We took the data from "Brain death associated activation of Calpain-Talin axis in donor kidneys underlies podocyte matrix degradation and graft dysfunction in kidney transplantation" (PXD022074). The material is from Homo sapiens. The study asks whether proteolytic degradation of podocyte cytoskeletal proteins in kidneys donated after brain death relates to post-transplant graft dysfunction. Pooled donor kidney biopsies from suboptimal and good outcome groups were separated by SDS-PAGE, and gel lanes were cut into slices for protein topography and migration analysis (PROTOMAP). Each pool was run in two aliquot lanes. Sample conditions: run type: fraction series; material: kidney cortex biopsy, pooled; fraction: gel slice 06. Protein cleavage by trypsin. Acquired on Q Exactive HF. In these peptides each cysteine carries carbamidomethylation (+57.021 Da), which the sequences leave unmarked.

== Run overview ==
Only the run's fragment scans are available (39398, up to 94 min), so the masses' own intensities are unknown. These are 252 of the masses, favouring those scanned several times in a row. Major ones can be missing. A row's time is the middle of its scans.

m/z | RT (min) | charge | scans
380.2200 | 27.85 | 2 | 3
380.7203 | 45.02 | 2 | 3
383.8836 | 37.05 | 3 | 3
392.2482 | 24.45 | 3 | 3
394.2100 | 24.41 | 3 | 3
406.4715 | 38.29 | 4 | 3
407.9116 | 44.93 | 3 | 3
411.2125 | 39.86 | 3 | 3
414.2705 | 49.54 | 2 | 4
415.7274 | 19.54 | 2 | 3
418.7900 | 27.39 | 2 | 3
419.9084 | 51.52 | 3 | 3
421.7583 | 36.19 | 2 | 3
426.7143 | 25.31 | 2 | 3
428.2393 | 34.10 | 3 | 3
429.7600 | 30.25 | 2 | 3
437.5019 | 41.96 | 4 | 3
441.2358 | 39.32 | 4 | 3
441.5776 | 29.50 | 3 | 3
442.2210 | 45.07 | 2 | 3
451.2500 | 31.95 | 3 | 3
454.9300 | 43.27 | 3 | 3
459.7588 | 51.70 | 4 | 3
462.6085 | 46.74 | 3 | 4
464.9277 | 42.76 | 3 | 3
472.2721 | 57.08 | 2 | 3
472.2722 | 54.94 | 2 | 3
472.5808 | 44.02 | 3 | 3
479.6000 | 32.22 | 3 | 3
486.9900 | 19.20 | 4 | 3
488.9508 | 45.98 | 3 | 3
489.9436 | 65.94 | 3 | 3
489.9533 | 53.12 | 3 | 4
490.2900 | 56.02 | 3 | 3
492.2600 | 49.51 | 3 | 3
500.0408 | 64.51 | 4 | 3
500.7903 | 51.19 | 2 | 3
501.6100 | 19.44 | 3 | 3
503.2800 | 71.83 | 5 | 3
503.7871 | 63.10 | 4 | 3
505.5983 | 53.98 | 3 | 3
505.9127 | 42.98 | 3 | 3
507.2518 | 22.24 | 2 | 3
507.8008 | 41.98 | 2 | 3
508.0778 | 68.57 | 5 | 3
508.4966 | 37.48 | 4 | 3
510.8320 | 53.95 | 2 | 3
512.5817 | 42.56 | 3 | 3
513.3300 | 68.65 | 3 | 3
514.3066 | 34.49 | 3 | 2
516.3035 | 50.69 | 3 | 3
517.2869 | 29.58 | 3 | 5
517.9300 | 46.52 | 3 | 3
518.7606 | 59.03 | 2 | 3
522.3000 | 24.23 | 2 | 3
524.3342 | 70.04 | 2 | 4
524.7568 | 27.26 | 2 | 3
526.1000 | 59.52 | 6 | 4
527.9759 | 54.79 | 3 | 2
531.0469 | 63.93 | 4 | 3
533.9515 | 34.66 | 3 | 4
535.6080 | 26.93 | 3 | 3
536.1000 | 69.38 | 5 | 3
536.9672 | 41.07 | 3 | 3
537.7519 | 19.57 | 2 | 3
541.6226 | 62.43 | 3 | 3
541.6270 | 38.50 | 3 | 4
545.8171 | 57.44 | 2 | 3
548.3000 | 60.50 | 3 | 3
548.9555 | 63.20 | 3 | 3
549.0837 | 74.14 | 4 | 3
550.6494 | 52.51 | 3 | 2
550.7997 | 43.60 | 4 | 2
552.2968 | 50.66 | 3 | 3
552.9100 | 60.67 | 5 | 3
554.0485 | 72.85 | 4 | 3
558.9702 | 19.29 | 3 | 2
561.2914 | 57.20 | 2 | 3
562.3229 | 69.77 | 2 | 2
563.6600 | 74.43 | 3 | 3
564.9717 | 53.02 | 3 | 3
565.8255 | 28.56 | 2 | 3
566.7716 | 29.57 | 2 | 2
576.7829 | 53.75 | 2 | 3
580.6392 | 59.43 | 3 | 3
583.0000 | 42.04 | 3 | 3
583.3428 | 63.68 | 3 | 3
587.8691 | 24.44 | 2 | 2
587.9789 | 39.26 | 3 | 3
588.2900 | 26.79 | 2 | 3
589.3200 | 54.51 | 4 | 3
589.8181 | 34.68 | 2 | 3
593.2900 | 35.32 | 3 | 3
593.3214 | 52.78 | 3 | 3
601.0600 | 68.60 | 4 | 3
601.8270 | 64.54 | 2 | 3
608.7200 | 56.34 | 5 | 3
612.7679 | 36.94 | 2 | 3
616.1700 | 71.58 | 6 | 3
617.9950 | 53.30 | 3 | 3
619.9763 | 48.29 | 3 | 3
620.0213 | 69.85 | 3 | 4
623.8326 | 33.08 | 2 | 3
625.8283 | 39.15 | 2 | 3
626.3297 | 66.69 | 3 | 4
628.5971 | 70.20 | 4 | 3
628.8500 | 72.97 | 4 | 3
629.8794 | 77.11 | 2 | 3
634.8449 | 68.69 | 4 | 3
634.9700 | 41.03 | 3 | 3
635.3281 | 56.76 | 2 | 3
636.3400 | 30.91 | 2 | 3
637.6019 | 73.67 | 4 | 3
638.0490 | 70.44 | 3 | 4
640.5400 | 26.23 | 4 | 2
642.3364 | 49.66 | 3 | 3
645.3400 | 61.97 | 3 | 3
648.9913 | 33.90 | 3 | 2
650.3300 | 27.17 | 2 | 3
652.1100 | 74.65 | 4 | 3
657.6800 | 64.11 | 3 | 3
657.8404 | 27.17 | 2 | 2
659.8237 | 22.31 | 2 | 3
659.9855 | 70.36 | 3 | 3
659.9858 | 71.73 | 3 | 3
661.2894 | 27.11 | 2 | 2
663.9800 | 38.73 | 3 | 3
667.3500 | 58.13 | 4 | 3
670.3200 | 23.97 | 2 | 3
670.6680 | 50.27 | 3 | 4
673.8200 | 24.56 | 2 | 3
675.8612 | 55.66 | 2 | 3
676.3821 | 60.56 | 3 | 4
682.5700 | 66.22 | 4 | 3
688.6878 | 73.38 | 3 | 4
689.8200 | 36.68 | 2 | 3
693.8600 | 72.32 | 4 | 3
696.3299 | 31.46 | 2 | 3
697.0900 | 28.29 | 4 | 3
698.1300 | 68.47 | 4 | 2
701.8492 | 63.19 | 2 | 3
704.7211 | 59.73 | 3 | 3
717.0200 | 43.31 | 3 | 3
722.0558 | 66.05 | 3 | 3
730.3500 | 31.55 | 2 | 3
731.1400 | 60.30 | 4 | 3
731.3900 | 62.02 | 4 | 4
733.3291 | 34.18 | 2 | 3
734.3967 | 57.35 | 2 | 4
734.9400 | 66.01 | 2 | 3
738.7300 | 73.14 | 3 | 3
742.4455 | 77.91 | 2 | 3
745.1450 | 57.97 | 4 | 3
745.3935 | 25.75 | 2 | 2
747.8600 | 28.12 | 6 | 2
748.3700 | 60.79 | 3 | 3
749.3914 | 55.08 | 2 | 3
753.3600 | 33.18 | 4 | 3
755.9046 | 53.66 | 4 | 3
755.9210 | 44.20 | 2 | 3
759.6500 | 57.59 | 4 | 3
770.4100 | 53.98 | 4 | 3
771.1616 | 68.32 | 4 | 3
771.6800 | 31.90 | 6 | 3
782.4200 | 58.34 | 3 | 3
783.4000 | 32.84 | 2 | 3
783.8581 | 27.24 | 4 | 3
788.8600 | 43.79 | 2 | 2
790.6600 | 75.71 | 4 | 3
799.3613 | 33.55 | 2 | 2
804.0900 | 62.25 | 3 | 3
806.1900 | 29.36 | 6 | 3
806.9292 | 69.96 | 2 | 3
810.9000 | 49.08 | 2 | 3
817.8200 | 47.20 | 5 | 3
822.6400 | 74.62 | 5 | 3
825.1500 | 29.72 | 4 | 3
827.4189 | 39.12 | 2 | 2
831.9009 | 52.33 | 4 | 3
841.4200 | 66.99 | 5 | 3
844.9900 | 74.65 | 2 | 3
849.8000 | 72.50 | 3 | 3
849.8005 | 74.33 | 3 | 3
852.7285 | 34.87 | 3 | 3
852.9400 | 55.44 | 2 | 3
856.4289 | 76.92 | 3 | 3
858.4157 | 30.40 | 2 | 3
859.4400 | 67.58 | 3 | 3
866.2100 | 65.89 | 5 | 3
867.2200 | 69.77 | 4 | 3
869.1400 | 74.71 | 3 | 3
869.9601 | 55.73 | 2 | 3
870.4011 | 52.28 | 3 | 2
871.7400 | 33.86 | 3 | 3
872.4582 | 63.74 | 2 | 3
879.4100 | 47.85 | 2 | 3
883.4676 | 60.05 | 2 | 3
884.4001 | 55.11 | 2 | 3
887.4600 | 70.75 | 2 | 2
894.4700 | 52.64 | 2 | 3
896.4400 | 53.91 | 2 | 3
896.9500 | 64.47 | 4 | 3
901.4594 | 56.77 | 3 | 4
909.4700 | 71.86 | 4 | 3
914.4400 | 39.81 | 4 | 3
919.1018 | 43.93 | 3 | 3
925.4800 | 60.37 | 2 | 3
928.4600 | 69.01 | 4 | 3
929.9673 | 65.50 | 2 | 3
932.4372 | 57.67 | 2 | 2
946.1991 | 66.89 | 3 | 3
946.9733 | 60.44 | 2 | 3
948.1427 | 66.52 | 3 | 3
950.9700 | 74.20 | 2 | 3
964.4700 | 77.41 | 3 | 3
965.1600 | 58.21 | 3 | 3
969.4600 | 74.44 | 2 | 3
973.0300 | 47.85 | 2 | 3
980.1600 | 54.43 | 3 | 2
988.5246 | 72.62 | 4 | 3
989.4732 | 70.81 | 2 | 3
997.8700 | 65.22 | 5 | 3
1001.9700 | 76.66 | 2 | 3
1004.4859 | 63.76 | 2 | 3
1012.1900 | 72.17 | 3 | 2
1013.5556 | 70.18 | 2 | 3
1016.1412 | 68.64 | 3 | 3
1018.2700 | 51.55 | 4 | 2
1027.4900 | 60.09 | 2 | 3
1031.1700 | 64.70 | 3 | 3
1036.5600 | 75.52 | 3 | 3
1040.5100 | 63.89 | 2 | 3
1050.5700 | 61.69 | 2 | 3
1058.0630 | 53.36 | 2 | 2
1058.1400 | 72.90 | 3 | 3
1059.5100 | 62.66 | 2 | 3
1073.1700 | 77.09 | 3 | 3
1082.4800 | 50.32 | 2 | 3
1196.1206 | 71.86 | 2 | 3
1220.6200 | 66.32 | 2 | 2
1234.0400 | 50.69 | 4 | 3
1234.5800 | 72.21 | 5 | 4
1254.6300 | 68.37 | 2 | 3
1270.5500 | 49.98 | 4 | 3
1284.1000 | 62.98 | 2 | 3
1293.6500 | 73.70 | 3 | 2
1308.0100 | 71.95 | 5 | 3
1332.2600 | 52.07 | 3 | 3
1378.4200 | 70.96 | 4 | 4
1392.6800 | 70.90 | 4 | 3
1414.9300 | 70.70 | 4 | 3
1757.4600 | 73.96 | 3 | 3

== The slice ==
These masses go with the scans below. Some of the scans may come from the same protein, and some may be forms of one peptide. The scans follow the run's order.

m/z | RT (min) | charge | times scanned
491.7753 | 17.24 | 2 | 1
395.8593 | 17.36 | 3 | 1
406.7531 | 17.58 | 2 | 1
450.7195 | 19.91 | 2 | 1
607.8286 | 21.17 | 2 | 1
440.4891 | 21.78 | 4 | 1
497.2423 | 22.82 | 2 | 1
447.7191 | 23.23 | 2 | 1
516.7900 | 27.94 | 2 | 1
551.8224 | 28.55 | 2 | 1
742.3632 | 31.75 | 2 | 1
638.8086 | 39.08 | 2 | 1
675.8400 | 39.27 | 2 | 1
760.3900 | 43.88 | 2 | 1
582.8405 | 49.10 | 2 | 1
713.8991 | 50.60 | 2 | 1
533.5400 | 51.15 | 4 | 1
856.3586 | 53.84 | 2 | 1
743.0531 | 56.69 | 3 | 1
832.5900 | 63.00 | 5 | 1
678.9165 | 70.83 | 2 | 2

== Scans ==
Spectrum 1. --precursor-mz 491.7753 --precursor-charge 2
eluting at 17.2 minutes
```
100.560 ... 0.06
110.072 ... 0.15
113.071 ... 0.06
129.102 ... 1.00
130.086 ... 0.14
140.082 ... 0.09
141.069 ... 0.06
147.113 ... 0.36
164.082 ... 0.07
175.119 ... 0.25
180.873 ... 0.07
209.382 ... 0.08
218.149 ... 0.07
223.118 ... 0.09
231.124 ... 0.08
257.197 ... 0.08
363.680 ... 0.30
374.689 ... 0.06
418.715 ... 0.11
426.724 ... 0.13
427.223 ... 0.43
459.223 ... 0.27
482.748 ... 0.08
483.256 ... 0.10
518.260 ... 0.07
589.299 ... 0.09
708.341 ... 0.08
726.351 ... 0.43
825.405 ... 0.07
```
Matched peaks: immonium H at 110.072, y1-H2O at 129.102, y1-NH3 at 130.086, y1 at 147.113, y2 at 218.149, b2 at 257.197, y7^2 at 363.680, b7-NH3^2 at 374.689, b8^2 at 418.715, precursor-NH3^2 at 483.256, y5 at 518.260, y6 at 589.299, y7-H2O at 708.341, y7 at 726.351
Candidate: KKHADNAAK
Posterior probability: 99%
Source protein: Arf-GAP with SH3 domain, ANK repeat and PH domain-containing protein 2 (ASAP2, O43150)

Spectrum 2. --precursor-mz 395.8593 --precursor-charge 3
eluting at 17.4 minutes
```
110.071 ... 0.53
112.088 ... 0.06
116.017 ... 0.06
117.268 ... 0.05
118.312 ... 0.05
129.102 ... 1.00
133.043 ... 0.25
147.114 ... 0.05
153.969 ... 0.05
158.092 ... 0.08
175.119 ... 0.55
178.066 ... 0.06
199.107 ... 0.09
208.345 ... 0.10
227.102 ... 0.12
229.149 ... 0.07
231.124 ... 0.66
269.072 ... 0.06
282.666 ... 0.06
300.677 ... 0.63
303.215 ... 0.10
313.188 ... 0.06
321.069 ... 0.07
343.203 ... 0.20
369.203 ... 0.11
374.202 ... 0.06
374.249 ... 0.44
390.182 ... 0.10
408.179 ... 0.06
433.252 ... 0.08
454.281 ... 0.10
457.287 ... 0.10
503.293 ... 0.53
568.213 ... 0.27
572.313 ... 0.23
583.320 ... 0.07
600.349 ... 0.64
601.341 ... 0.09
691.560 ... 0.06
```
Matched peaks: immonium H at 110.071, immonium R-NH3 at 112.088, a1 at 133.043, y1-NH3 at 158.092, y1 at 175.119, int PE-CO at 199.107, int PE at 227.102, y5^2 at 300.677, y2 at 303.215, b2 at 321.069, y6^2 at 369.203, y3 at 374.249, precursor-NH3^3 at 390.182, y7^2 at 433.252, y4 at 503.293, b4-H2O at 568.213, y5-NH3 at 583.320, y5 at 600.349
Candidate: CCKHPEAKR
Posterior probability: 99%
Source protein: Albumin (ALB, P02768)

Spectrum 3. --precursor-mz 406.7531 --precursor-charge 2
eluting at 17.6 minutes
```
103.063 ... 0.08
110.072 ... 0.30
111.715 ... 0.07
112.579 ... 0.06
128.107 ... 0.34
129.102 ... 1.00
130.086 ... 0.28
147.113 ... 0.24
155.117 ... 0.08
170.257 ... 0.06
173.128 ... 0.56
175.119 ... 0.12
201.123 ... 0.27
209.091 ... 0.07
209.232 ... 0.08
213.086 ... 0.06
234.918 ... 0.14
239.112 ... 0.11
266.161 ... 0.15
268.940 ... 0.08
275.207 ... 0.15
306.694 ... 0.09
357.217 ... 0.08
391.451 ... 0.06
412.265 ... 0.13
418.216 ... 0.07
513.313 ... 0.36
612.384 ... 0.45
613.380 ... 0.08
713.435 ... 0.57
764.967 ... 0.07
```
Matched peaks: immonium H at 110.072, y1-H2O at 129.102, y1-NH3 at 130.086, y1 at 147.113, a2 at 173.128, b2 at 201.123, int TH at 239.112, int HK at 266.161, y2 at 275.207, y5^2 at 306.694, y6^2 at 357.217, y3 at 412.265, y4 at 513.313, y5 at 612.384, y6 at 713.435
Candidate: VTVTHKK
Posterior probability: 99%
Source protein: TBC1 domain family member 4 (TBC1D4, O60343)

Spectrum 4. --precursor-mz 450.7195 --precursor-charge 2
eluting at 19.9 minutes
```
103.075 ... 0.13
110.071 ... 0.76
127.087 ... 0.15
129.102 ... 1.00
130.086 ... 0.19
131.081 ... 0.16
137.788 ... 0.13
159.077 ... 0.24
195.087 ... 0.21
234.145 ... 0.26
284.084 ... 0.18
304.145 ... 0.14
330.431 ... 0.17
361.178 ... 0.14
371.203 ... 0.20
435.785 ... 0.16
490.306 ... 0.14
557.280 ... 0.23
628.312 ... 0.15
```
Matched peaks: immonium H at 110.071, y1-H2O at 129.102, y1-NH3 at 130.086, a2 at 131.081, b2 at 159.077, y2 at 234.145, y3 at 371.203, y4 at 557.280, y5 at 628.312
Candidate: TGNAWHSK
Posterior probability: 99%
Source protein: Poly [ADP-ribose] polymerase 1 (PARP1, P09874)

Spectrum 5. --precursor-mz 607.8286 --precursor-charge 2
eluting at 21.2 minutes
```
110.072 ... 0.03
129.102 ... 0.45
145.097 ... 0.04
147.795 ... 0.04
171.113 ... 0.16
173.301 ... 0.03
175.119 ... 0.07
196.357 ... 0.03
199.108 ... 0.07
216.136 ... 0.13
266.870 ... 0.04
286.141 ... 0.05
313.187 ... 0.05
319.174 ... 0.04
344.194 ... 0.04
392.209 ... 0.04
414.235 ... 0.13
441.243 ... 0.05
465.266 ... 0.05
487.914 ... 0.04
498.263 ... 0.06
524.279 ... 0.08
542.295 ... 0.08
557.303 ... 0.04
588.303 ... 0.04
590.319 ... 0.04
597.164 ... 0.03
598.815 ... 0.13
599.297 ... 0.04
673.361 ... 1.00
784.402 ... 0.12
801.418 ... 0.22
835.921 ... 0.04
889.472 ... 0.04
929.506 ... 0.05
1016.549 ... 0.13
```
Matched peaks: a2 at 171.113, y1 at 175.119, b2 at 199.108, int SK at 216.136, b3 at 286.141, int PSK at 313.187, y3 at 319.174, int SKQ at 344.194, b8^2 at 392.209, b4 at 414.235, int PSKQ at 441.243, y9^2 at 465.266, b5-H2O at 524.279, b5 at 542.295, y11^2 at 557.303, precursor-H2O^2 at 598.815, y7 at 673.361, y8-NH3 at 784.402, y8 at 801.418, y9 at 929.506, y10 at 1016.549
Candidate: TPSKQPGSIGSR
Posterior probability: 99%
Source protein: TBC1 domain family member 9B (TBC1D9B, Q66K14)

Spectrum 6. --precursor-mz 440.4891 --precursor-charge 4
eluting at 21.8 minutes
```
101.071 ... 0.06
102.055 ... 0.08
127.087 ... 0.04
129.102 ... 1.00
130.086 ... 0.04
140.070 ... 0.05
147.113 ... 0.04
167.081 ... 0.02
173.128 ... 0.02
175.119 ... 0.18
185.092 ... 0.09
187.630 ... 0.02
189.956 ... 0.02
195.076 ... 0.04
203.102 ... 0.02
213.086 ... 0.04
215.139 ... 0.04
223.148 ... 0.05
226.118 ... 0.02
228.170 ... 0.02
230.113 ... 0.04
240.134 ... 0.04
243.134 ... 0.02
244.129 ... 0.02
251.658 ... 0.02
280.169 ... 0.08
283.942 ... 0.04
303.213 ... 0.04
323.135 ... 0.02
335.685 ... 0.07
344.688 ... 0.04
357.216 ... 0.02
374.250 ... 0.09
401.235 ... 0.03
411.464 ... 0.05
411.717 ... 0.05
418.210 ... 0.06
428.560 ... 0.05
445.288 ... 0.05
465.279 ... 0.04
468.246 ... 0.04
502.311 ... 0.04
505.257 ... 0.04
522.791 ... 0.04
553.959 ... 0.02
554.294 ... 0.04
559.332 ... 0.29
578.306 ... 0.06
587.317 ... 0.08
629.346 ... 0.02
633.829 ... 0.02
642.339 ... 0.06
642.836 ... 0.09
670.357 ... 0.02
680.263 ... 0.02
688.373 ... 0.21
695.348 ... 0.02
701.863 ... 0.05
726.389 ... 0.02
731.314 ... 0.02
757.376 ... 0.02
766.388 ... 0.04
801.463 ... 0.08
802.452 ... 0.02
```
Matched peaks: none
Candidate: none found

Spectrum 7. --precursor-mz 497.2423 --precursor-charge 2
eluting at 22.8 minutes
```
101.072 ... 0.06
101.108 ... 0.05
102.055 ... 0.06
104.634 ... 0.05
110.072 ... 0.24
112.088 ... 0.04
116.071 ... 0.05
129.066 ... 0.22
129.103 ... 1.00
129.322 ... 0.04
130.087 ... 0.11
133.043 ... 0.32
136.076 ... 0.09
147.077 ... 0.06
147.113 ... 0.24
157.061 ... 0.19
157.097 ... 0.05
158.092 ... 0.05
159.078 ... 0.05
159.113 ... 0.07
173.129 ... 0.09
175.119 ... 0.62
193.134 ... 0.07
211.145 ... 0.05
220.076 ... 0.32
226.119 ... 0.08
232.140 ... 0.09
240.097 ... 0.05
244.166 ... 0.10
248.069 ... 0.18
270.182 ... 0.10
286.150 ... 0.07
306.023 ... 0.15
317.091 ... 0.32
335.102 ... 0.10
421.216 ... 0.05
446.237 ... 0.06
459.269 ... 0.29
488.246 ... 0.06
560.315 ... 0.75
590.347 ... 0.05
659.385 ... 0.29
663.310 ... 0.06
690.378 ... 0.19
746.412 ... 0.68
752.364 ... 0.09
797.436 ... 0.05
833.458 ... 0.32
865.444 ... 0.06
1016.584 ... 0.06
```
Matched peaks: immonium Q at 101.072, immonium R-NH3 at 112.088, int GV-CO at 129.103, a1 at 133.043, int GV at 157.097, y1-NH3 at 158.092, int TG at 159.078, y1 at 175.119, a2 at 220.076, b2 at 248.069, y2-NH3 at 286.150, b3-H2O at 317.091, b3 at 335.102, y4 at 459.269, precursor-H2O^2 at 488.246, y5 at 560.315, y6 at 659.385, y7 at 746.412, y8 at 833.458
Candidate: CSSVTGVQR
Posterior probability: 99%
Source protein: TBC1 domain family member 4 (TBC1D4, O60343)

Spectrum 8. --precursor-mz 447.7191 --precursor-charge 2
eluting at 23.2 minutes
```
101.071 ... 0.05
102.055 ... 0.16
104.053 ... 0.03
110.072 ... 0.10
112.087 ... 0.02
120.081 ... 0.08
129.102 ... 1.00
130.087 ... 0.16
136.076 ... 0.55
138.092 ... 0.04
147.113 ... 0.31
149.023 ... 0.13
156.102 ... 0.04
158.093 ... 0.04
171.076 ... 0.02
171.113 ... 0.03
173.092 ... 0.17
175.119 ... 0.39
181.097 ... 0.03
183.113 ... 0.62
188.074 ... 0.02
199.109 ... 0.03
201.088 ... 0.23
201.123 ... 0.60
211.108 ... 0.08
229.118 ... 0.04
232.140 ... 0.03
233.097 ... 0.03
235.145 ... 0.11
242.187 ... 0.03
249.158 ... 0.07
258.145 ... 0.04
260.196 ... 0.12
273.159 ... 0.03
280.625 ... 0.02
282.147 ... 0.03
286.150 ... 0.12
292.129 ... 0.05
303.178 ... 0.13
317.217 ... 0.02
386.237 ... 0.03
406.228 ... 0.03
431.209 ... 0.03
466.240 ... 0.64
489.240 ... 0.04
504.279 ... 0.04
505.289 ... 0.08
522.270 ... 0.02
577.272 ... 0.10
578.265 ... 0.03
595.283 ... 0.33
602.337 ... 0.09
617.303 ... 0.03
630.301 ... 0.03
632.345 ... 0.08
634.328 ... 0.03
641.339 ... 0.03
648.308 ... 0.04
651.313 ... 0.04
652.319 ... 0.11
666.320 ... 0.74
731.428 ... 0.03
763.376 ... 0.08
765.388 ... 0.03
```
Matched peaks: immonium Q at 101.071, a1 at 102.055, immonium R-NH3 at 112.087, immonium Y at 136.076, y1-NH3 at 158.093, int VA at 171.113, int AE-CO at 173.092, y1 at 175.119, int AE at 201.088, a2 at 201.123, b2-H2O at 211.108, b2 at 229.118, b3-H2O at 282.147, y2-NH3 at 286.150, int YQ at 292.129, y2 at 303.178, y3 at 466.240, y4-H2O at 577.272, y4 at 595.283, y5-H2O at 648.308, y5 at 666.320, y6 at 765.388
Candidate: EVAEYQR
Posterior probability: 99%
Source protein: Pleckstrin homology-like domain family B member 2 (PHLDB2, Q86SQ0)

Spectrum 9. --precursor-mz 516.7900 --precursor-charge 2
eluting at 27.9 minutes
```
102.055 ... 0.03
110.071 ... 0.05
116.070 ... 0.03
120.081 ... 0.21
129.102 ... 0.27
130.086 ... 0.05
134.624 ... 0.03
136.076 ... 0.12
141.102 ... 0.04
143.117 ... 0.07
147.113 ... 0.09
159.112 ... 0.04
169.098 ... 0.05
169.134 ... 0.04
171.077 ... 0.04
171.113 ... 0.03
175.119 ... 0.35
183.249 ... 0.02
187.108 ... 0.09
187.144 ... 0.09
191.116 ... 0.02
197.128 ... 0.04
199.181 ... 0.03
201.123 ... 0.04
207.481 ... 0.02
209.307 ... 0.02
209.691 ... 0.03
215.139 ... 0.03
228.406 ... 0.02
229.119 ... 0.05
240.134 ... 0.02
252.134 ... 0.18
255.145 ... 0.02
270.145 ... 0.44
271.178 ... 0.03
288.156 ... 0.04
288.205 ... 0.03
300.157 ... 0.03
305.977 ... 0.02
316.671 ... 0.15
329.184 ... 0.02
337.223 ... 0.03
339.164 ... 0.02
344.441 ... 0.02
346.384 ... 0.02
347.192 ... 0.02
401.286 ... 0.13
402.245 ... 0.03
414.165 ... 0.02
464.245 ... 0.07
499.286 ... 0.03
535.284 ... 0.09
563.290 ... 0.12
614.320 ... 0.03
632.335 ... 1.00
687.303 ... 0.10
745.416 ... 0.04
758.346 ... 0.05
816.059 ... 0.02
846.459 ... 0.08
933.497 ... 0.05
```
Matched peaks: a2 at 159.112, b2-H2O at 169.098, y1 at 175.119, b2 at 187.108, int TL-CO at 187.144, int TL-H2O at 197.128, int TL at 215.139, b3-H2O at 270.145, b3 at 288.156, y6^2 at 316.671, y4 at 464.245, y5 at 535.284, y6-H2O at 614.320, y6 at 632.335, y7 at 745.416, y8 at 846.459, y9 at 933.497
Candidate: VSTLPATSTR
Posterior probability: 99%
Source protein: Trafficking protein particle complex subunit 9 (TRAPPC9, Q96Q05)

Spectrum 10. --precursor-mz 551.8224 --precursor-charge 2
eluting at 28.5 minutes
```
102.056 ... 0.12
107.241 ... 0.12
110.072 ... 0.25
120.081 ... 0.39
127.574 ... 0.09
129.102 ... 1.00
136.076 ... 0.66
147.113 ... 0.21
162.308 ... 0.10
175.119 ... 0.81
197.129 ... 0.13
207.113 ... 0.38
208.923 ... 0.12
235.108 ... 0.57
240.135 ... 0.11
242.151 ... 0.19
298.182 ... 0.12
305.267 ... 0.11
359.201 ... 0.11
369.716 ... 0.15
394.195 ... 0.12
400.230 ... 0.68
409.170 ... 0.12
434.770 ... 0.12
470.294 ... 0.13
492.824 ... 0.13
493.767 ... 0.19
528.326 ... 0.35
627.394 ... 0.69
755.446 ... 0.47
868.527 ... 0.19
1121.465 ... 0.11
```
Matched peaks: immonium Y at 136.076, y1 at 175.119, a2 at 207.113, b2 at 235.108, int LQ at 242.151, y6-NH3^2 at 369.716, y3 at 400.230, y7^2 at 434.770, y8^2 at 470.294, y4 at 528.326, y5 at 627.394, y6 at 755.446, y7 at 868.527
Candidate: YALQVKPQR
Posterior probability: 99%
Source protein: Elongation factor-like GTPase 1 (EFL1, Q7Z2Z2)

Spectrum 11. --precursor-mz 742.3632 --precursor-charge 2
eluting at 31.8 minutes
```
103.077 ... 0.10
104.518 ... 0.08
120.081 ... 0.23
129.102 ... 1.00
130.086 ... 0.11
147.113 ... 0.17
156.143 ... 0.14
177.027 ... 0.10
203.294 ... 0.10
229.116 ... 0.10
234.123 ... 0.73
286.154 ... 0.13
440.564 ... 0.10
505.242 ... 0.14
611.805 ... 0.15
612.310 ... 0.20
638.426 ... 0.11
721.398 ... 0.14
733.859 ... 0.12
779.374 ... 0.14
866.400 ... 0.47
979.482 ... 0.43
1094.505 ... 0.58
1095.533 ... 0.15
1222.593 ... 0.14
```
Matched peaks: immonium F at 120.081, y1-H2O at 129.102, y1-NH3 at 130.086, y1 at 147.113, int DI at 229.116, a2 at 234.123, b4 at 505.242, y11^2 at 611.805, y11^2 13C at 612.310, precursor-NH3^2 at 733.859, y7 at 779.374, y8 at 866.400, y9 at 979.482, y10 at 1094.505, y11 at 1222.593
Candidate: NFKDISSCSQGIK
Posterior probability: 99%
Source protein: TBC1 domain family member 4 (TBC1D4, O60343)

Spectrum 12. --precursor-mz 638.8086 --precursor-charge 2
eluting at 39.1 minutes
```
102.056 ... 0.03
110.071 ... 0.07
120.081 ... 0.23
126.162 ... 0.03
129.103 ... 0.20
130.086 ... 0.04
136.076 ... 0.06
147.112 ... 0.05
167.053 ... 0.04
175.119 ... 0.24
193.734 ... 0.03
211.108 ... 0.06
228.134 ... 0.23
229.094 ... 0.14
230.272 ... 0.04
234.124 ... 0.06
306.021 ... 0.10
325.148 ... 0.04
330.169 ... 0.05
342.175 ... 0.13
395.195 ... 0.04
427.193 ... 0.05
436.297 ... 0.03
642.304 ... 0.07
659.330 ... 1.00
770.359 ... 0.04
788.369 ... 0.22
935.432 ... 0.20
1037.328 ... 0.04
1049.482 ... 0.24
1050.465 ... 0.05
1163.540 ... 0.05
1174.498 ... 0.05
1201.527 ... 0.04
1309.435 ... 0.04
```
Matched peaks: immonium E at 102.056, immonium F at 120.081, y1 at 175.119, b2-NH3 at 211.108, b2 at 228.134, int NN at 229.094, b3-NH3 at 325.148, y5^2 at 330.169, b3 at 342.175, y5-NH3 at 642.304, y5 at 659.330, y6-H2O at 770.359, y6 at 788.369, y7 at 935.432, y8 at 1049.482, y9 at 1163.540
Candidate: INNFEPNCLR
Posterior probability: 99%
Source protein: Liprin-beta-1 (PPFIBP1, Q86W92)

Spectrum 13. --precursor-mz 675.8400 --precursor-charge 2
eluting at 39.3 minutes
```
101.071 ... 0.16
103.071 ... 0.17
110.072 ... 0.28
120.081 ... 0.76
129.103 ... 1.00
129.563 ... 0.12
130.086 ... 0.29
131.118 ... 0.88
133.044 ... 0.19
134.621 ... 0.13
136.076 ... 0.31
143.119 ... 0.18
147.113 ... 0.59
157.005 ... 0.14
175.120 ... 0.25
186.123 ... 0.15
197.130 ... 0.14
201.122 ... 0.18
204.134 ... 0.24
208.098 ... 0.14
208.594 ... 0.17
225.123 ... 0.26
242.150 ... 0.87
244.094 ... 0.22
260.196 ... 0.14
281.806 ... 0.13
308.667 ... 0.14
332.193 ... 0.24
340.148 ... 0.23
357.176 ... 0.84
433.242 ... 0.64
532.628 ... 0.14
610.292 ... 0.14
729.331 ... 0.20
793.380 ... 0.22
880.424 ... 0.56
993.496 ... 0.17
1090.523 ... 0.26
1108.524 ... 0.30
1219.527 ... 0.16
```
Matched peaks: none
Candidate: unidentified

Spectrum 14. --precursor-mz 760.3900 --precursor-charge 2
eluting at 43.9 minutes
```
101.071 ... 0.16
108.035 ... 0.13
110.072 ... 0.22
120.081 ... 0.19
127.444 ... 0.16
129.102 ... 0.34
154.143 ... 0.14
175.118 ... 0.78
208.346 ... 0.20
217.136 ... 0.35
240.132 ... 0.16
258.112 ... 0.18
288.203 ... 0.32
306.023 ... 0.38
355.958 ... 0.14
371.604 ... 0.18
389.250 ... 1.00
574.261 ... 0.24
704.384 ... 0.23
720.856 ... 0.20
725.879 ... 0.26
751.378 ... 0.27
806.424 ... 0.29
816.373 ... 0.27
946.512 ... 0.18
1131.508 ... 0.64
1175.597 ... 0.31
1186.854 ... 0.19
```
Matched peaks: y1 at 175.118, y3 at 389.250, b5 at 574.261, y6 at 704.384, precursor-H2O^2 at 751.378, b7 at 816.373, y8 at 946.512, b10 at 1131.508, y10 at 1175.597
Candidate: STRNDELLSDLTR
Posterior probability: 90%
Source protein: Pleckstrin homology-like domain family B member 2 (PHLDB2, Q86SQ0)

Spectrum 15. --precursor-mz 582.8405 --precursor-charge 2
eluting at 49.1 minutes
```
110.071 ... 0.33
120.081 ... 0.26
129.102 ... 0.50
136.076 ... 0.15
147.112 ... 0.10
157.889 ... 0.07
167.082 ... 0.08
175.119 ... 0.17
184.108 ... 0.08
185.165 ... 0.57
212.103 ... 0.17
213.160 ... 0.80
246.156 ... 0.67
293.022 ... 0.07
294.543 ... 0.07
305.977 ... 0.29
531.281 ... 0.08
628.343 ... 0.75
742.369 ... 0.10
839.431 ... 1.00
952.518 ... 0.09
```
Matched peaks: y1 at 175.119, int PN-CO at 184.108, a2 at 185.165, int PN at 212.103, b2 at 213.160, y2 at 246.156, y6 at 628.343, y8 at 839.431, y9 at 952.518
Candidate: LVLPNPGLDAR
Posterior probability: 99%
Source protein: Sodium-dependent neutral amino acid transporter B(0)AT1 (SLC6A19, Q695T7)

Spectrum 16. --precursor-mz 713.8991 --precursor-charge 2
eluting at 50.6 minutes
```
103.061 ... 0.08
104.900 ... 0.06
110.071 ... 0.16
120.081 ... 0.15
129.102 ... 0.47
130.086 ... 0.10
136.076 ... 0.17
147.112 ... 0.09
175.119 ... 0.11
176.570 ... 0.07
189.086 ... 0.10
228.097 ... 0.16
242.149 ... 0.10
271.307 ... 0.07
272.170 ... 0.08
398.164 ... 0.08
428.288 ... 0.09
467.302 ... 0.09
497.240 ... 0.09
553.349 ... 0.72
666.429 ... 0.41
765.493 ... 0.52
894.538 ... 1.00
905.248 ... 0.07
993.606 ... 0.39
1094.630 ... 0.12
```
Matched peaks: y1 at 175.119, b2 at 189.086, b3-H2O at 228.097, y2 at 272.170, y5 at 553.349, y6 at 666.429, y7 at 765.493, y8 at 894.538, y9 at 993.606
Candidate: TSGSTVEVIPALPR
Posterior probability: 99%
Source protein: Trafficking protein particle complex subunit 9 (TRAPPC9, Q96Q05)

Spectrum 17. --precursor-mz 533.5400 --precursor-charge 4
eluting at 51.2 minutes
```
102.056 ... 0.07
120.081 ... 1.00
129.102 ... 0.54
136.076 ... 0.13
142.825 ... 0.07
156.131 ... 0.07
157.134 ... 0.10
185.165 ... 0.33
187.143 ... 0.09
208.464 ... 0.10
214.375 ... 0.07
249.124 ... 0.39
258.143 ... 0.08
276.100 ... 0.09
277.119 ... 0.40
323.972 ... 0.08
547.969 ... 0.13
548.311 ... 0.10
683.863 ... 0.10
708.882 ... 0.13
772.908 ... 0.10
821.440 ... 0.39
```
Matched peaks: immonium E at 102.056, immonium F at 120.081, y1-H2O at 129.102, a2 at 249.124, y2-H2O at 258.143, b2 at 277.119, y14^3 at 547.969, y12^2 at 708.882, y13^2 at 772.908, y14^2 at 821.440
Candidate: FEVIPQSIRLEDLKADEK picked at isotope +1
Posterior probability: 60%
Also possible: something unlisted [40%]
Source protein: Transmembrane 9 superfamily member 4 (TM9SF4, Q92544), if the peptide is right

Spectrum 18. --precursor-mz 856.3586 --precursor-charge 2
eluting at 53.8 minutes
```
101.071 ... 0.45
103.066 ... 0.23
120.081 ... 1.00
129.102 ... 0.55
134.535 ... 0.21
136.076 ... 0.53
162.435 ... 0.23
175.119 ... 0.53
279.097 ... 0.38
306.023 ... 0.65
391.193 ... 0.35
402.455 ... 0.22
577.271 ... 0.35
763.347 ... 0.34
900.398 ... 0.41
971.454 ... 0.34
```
Matched peaks: immonium F at 120.081, immonium Y at 136.076, y1 at 175.119, b2 at 279.097, y3 at 391.193, y4 at 577.271, y5 at 763.347, y6 at 900.398, y7 at 971.454
Candidate: YDFEADAHWWSER
Posterior probability: 99%
Source protein: Ammonium transporter Rh type C (RHCG, Q9UBD6)

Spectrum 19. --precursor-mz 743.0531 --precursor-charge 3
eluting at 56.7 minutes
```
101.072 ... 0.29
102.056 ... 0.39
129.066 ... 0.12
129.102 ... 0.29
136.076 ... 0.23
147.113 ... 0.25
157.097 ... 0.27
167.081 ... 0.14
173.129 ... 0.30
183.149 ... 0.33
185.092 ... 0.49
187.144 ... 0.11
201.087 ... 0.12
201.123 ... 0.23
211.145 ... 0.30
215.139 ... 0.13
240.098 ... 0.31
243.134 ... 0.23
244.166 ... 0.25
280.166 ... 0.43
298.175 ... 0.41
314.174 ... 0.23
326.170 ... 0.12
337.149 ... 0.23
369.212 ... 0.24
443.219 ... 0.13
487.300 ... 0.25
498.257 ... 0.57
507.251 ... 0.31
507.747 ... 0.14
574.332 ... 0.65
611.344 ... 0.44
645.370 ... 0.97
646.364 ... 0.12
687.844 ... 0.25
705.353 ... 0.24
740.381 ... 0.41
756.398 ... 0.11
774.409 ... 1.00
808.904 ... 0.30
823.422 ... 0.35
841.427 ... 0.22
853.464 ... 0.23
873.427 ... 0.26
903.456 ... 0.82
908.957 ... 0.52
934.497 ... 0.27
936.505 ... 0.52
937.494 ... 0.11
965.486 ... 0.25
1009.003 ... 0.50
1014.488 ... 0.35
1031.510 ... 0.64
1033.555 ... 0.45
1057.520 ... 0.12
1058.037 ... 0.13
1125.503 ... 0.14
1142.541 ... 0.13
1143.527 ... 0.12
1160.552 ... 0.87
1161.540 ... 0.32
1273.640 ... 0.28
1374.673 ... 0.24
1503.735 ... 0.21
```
Matched peaks: immonium Q at 101.072, immonium E at 102.056, y1-H2O at 129.102, y1 at 147.113, int PS-CO at 157.097, int PS-H2O at 167.081, int SL-CO at 173.129, a2 at 183.149, int PS at 185.092, int TI-CO at 187.144, int AE at 201.087, int SL at 201.123, b2 at 211.145, int TI at 215.139, int EL at 243.134, y2 at 244.166, b3-H2O at 280.166, b3 at 298.175, int PSLA at 369.212, y8-H2O^2 at 443.219, y4 at 487.300, int PSLAE at 498.257, y9-H2O^2 at 507.251, y9-NH3^2 at 507.747, y5 at 574.332, b6 at 611.344, y6 at 645.370, y12^2 at 687.844, y19^3 at 705.353, y7-H2O at 756.398, y7 at 774.409, y14^2 at 808.904, b8 at 853.464, y15^2 at 873.427, y8 at 903.456, y16^2 at 908.957, b9-H2O at 936.505, y17^2 at 965.486, y18^2 at 1009.003, y9-NH3 at 1014.488, y9 at 1031.510, y19^2 at 1057.520, y10-H2O at 1142.541, y10-NH3 at 1143.527, y10 at 1160.552, y11 at 1273.640, y12 at 1374.673, y13 at 1503.735
Candidate: IPSLAELETIEQEEASSRPK
Posterior probability: 99%
Source protein: Sodium-dependent neutral amino acid transporter B(0)AT1 (SLC6A19, Q695T7)

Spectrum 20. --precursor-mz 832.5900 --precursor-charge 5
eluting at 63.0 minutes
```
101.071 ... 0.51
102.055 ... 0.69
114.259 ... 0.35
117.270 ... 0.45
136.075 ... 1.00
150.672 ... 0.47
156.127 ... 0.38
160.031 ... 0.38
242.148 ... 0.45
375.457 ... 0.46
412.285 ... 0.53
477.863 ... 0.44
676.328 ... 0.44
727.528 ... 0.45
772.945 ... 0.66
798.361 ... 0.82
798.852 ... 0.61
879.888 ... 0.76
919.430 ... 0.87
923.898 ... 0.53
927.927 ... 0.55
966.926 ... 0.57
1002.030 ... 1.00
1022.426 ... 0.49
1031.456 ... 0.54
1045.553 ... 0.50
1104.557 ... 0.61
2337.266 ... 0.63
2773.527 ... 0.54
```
Matched peaks: a1 at 101.071, immonium E at 102.055, immonium Y at 136.075, b2 at 242.148, b11-H2O^2 at 676.328, y13^2 at 798.361, y14^2 at 879.888, b15-NH3^2 at 919.430, b15^2 at 927.927, y16^2 at 966.926, y17-H2O^2 at 1022.426, y17^2 at 1031.456
Candidate: QLHAYEVEYHVLQDELQESSYSCEDSETLEKLER picked at isotope +2
Posterior probability: 55%
Also possible: something unlisted [45%]
Source protein: TBC1 domain family member 4 (TBC1D4, O60343), if the peptide is right

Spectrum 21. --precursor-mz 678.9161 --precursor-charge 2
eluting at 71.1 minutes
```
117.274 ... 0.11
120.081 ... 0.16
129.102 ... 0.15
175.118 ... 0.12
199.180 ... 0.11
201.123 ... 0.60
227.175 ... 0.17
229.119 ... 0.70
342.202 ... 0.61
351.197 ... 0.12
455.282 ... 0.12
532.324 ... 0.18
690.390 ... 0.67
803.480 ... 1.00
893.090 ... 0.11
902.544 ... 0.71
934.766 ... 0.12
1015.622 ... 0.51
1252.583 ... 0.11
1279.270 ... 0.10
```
Matched peaks: immonium F at 120.081, y1 at 175.118, int IL-CO at 199.180, a2 at 201.123, int IL at 227.175, b2 at 229.119, b3 at 342.202, b4 at 455.282, y4 at 532.324, y6 at 690.390, y7 at 803.480, y8 at 902.544, y9 at 1015.622
Candidate: EVILVLSAPFLR
Posterior probability: 99%
Source protein: TBC1 domain family member 4 (TBC1D4, O60343)

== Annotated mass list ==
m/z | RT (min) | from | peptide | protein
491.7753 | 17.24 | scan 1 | KKHADNAAK | ASAP2
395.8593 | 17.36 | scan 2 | CCKHPEAKR | ALB
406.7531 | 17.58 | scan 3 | VTVTHKK | TBC1D4
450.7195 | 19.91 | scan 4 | TGNAWHSK | PARP1
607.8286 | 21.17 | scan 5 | TPSKQPGSIGSR | TBC1D9B
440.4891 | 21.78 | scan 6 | unknown | -
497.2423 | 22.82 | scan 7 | CSSVTGVQR | TBC1D4
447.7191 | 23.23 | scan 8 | EVAEYQR | PHLDB2
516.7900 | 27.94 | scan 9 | VSTLPATSTR | TRAPPC9
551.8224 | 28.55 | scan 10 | YALQVKPQR | EFL1
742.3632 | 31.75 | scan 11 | NFKDISSCSQGIK | TBC1D4
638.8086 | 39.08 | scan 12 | INNFEPNCLR | PPFIBP1
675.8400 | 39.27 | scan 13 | unknown | -
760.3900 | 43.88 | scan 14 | STRNDELLSDLTR | PHLDB2
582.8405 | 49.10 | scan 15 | LVLPNPGLDAR | SLC6A19
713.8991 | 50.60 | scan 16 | TSGSTVEVIPALPR | TRAPPC9
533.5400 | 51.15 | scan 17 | FEVIPQSIRLEDLKADEK picked at isotope +1 (uncertain) | TM9SF4, if the peptide is right
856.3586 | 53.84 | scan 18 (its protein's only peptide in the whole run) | YDFEADAHWWSER | RHCG (rests on one peptide)
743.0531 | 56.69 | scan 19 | IPSLAELETIEQEEASSRPK | SLC6A19
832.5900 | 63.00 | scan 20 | QLHAYEVEYHVLQDELQESSYSCEDSETLEKLER picked at isotope +2 (uncertain) | TBC1D4, if the peptide is right
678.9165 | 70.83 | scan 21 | EVILVLSAPFLR | TBC1D4

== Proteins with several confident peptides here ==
- Scans 3, 7, 11 and 21: 4 peptides of TBC1 domain family member 4 (TBC1D4, O60343). These scans cover residues 81-92, 210-216, 316-324 and 381-393 of its 1298 residues. Scan 20 may belong here too.
- Scans 8 and 14: 2 peptides of Pleckstrin homology-like domain family B member 2 (PHLDB2, Q86SQ0). These scans cover residues 537-549 and 750-756 of its 1253 residues.
- Scans 9 and 16: 2 peptides of Trafficking protein particle complex subunit 9 (TRAPPC9, Q96Q05). These scans cover residues 683-696 and 893-902 of its 1148 residues.
- Scans 15 and 19: 2 peptides of Sodium-dependent neutral amino acid transporter B(0)AT1 (SLC6A19, Q695T7). These scans cover residues 4-34 of its 634 residues.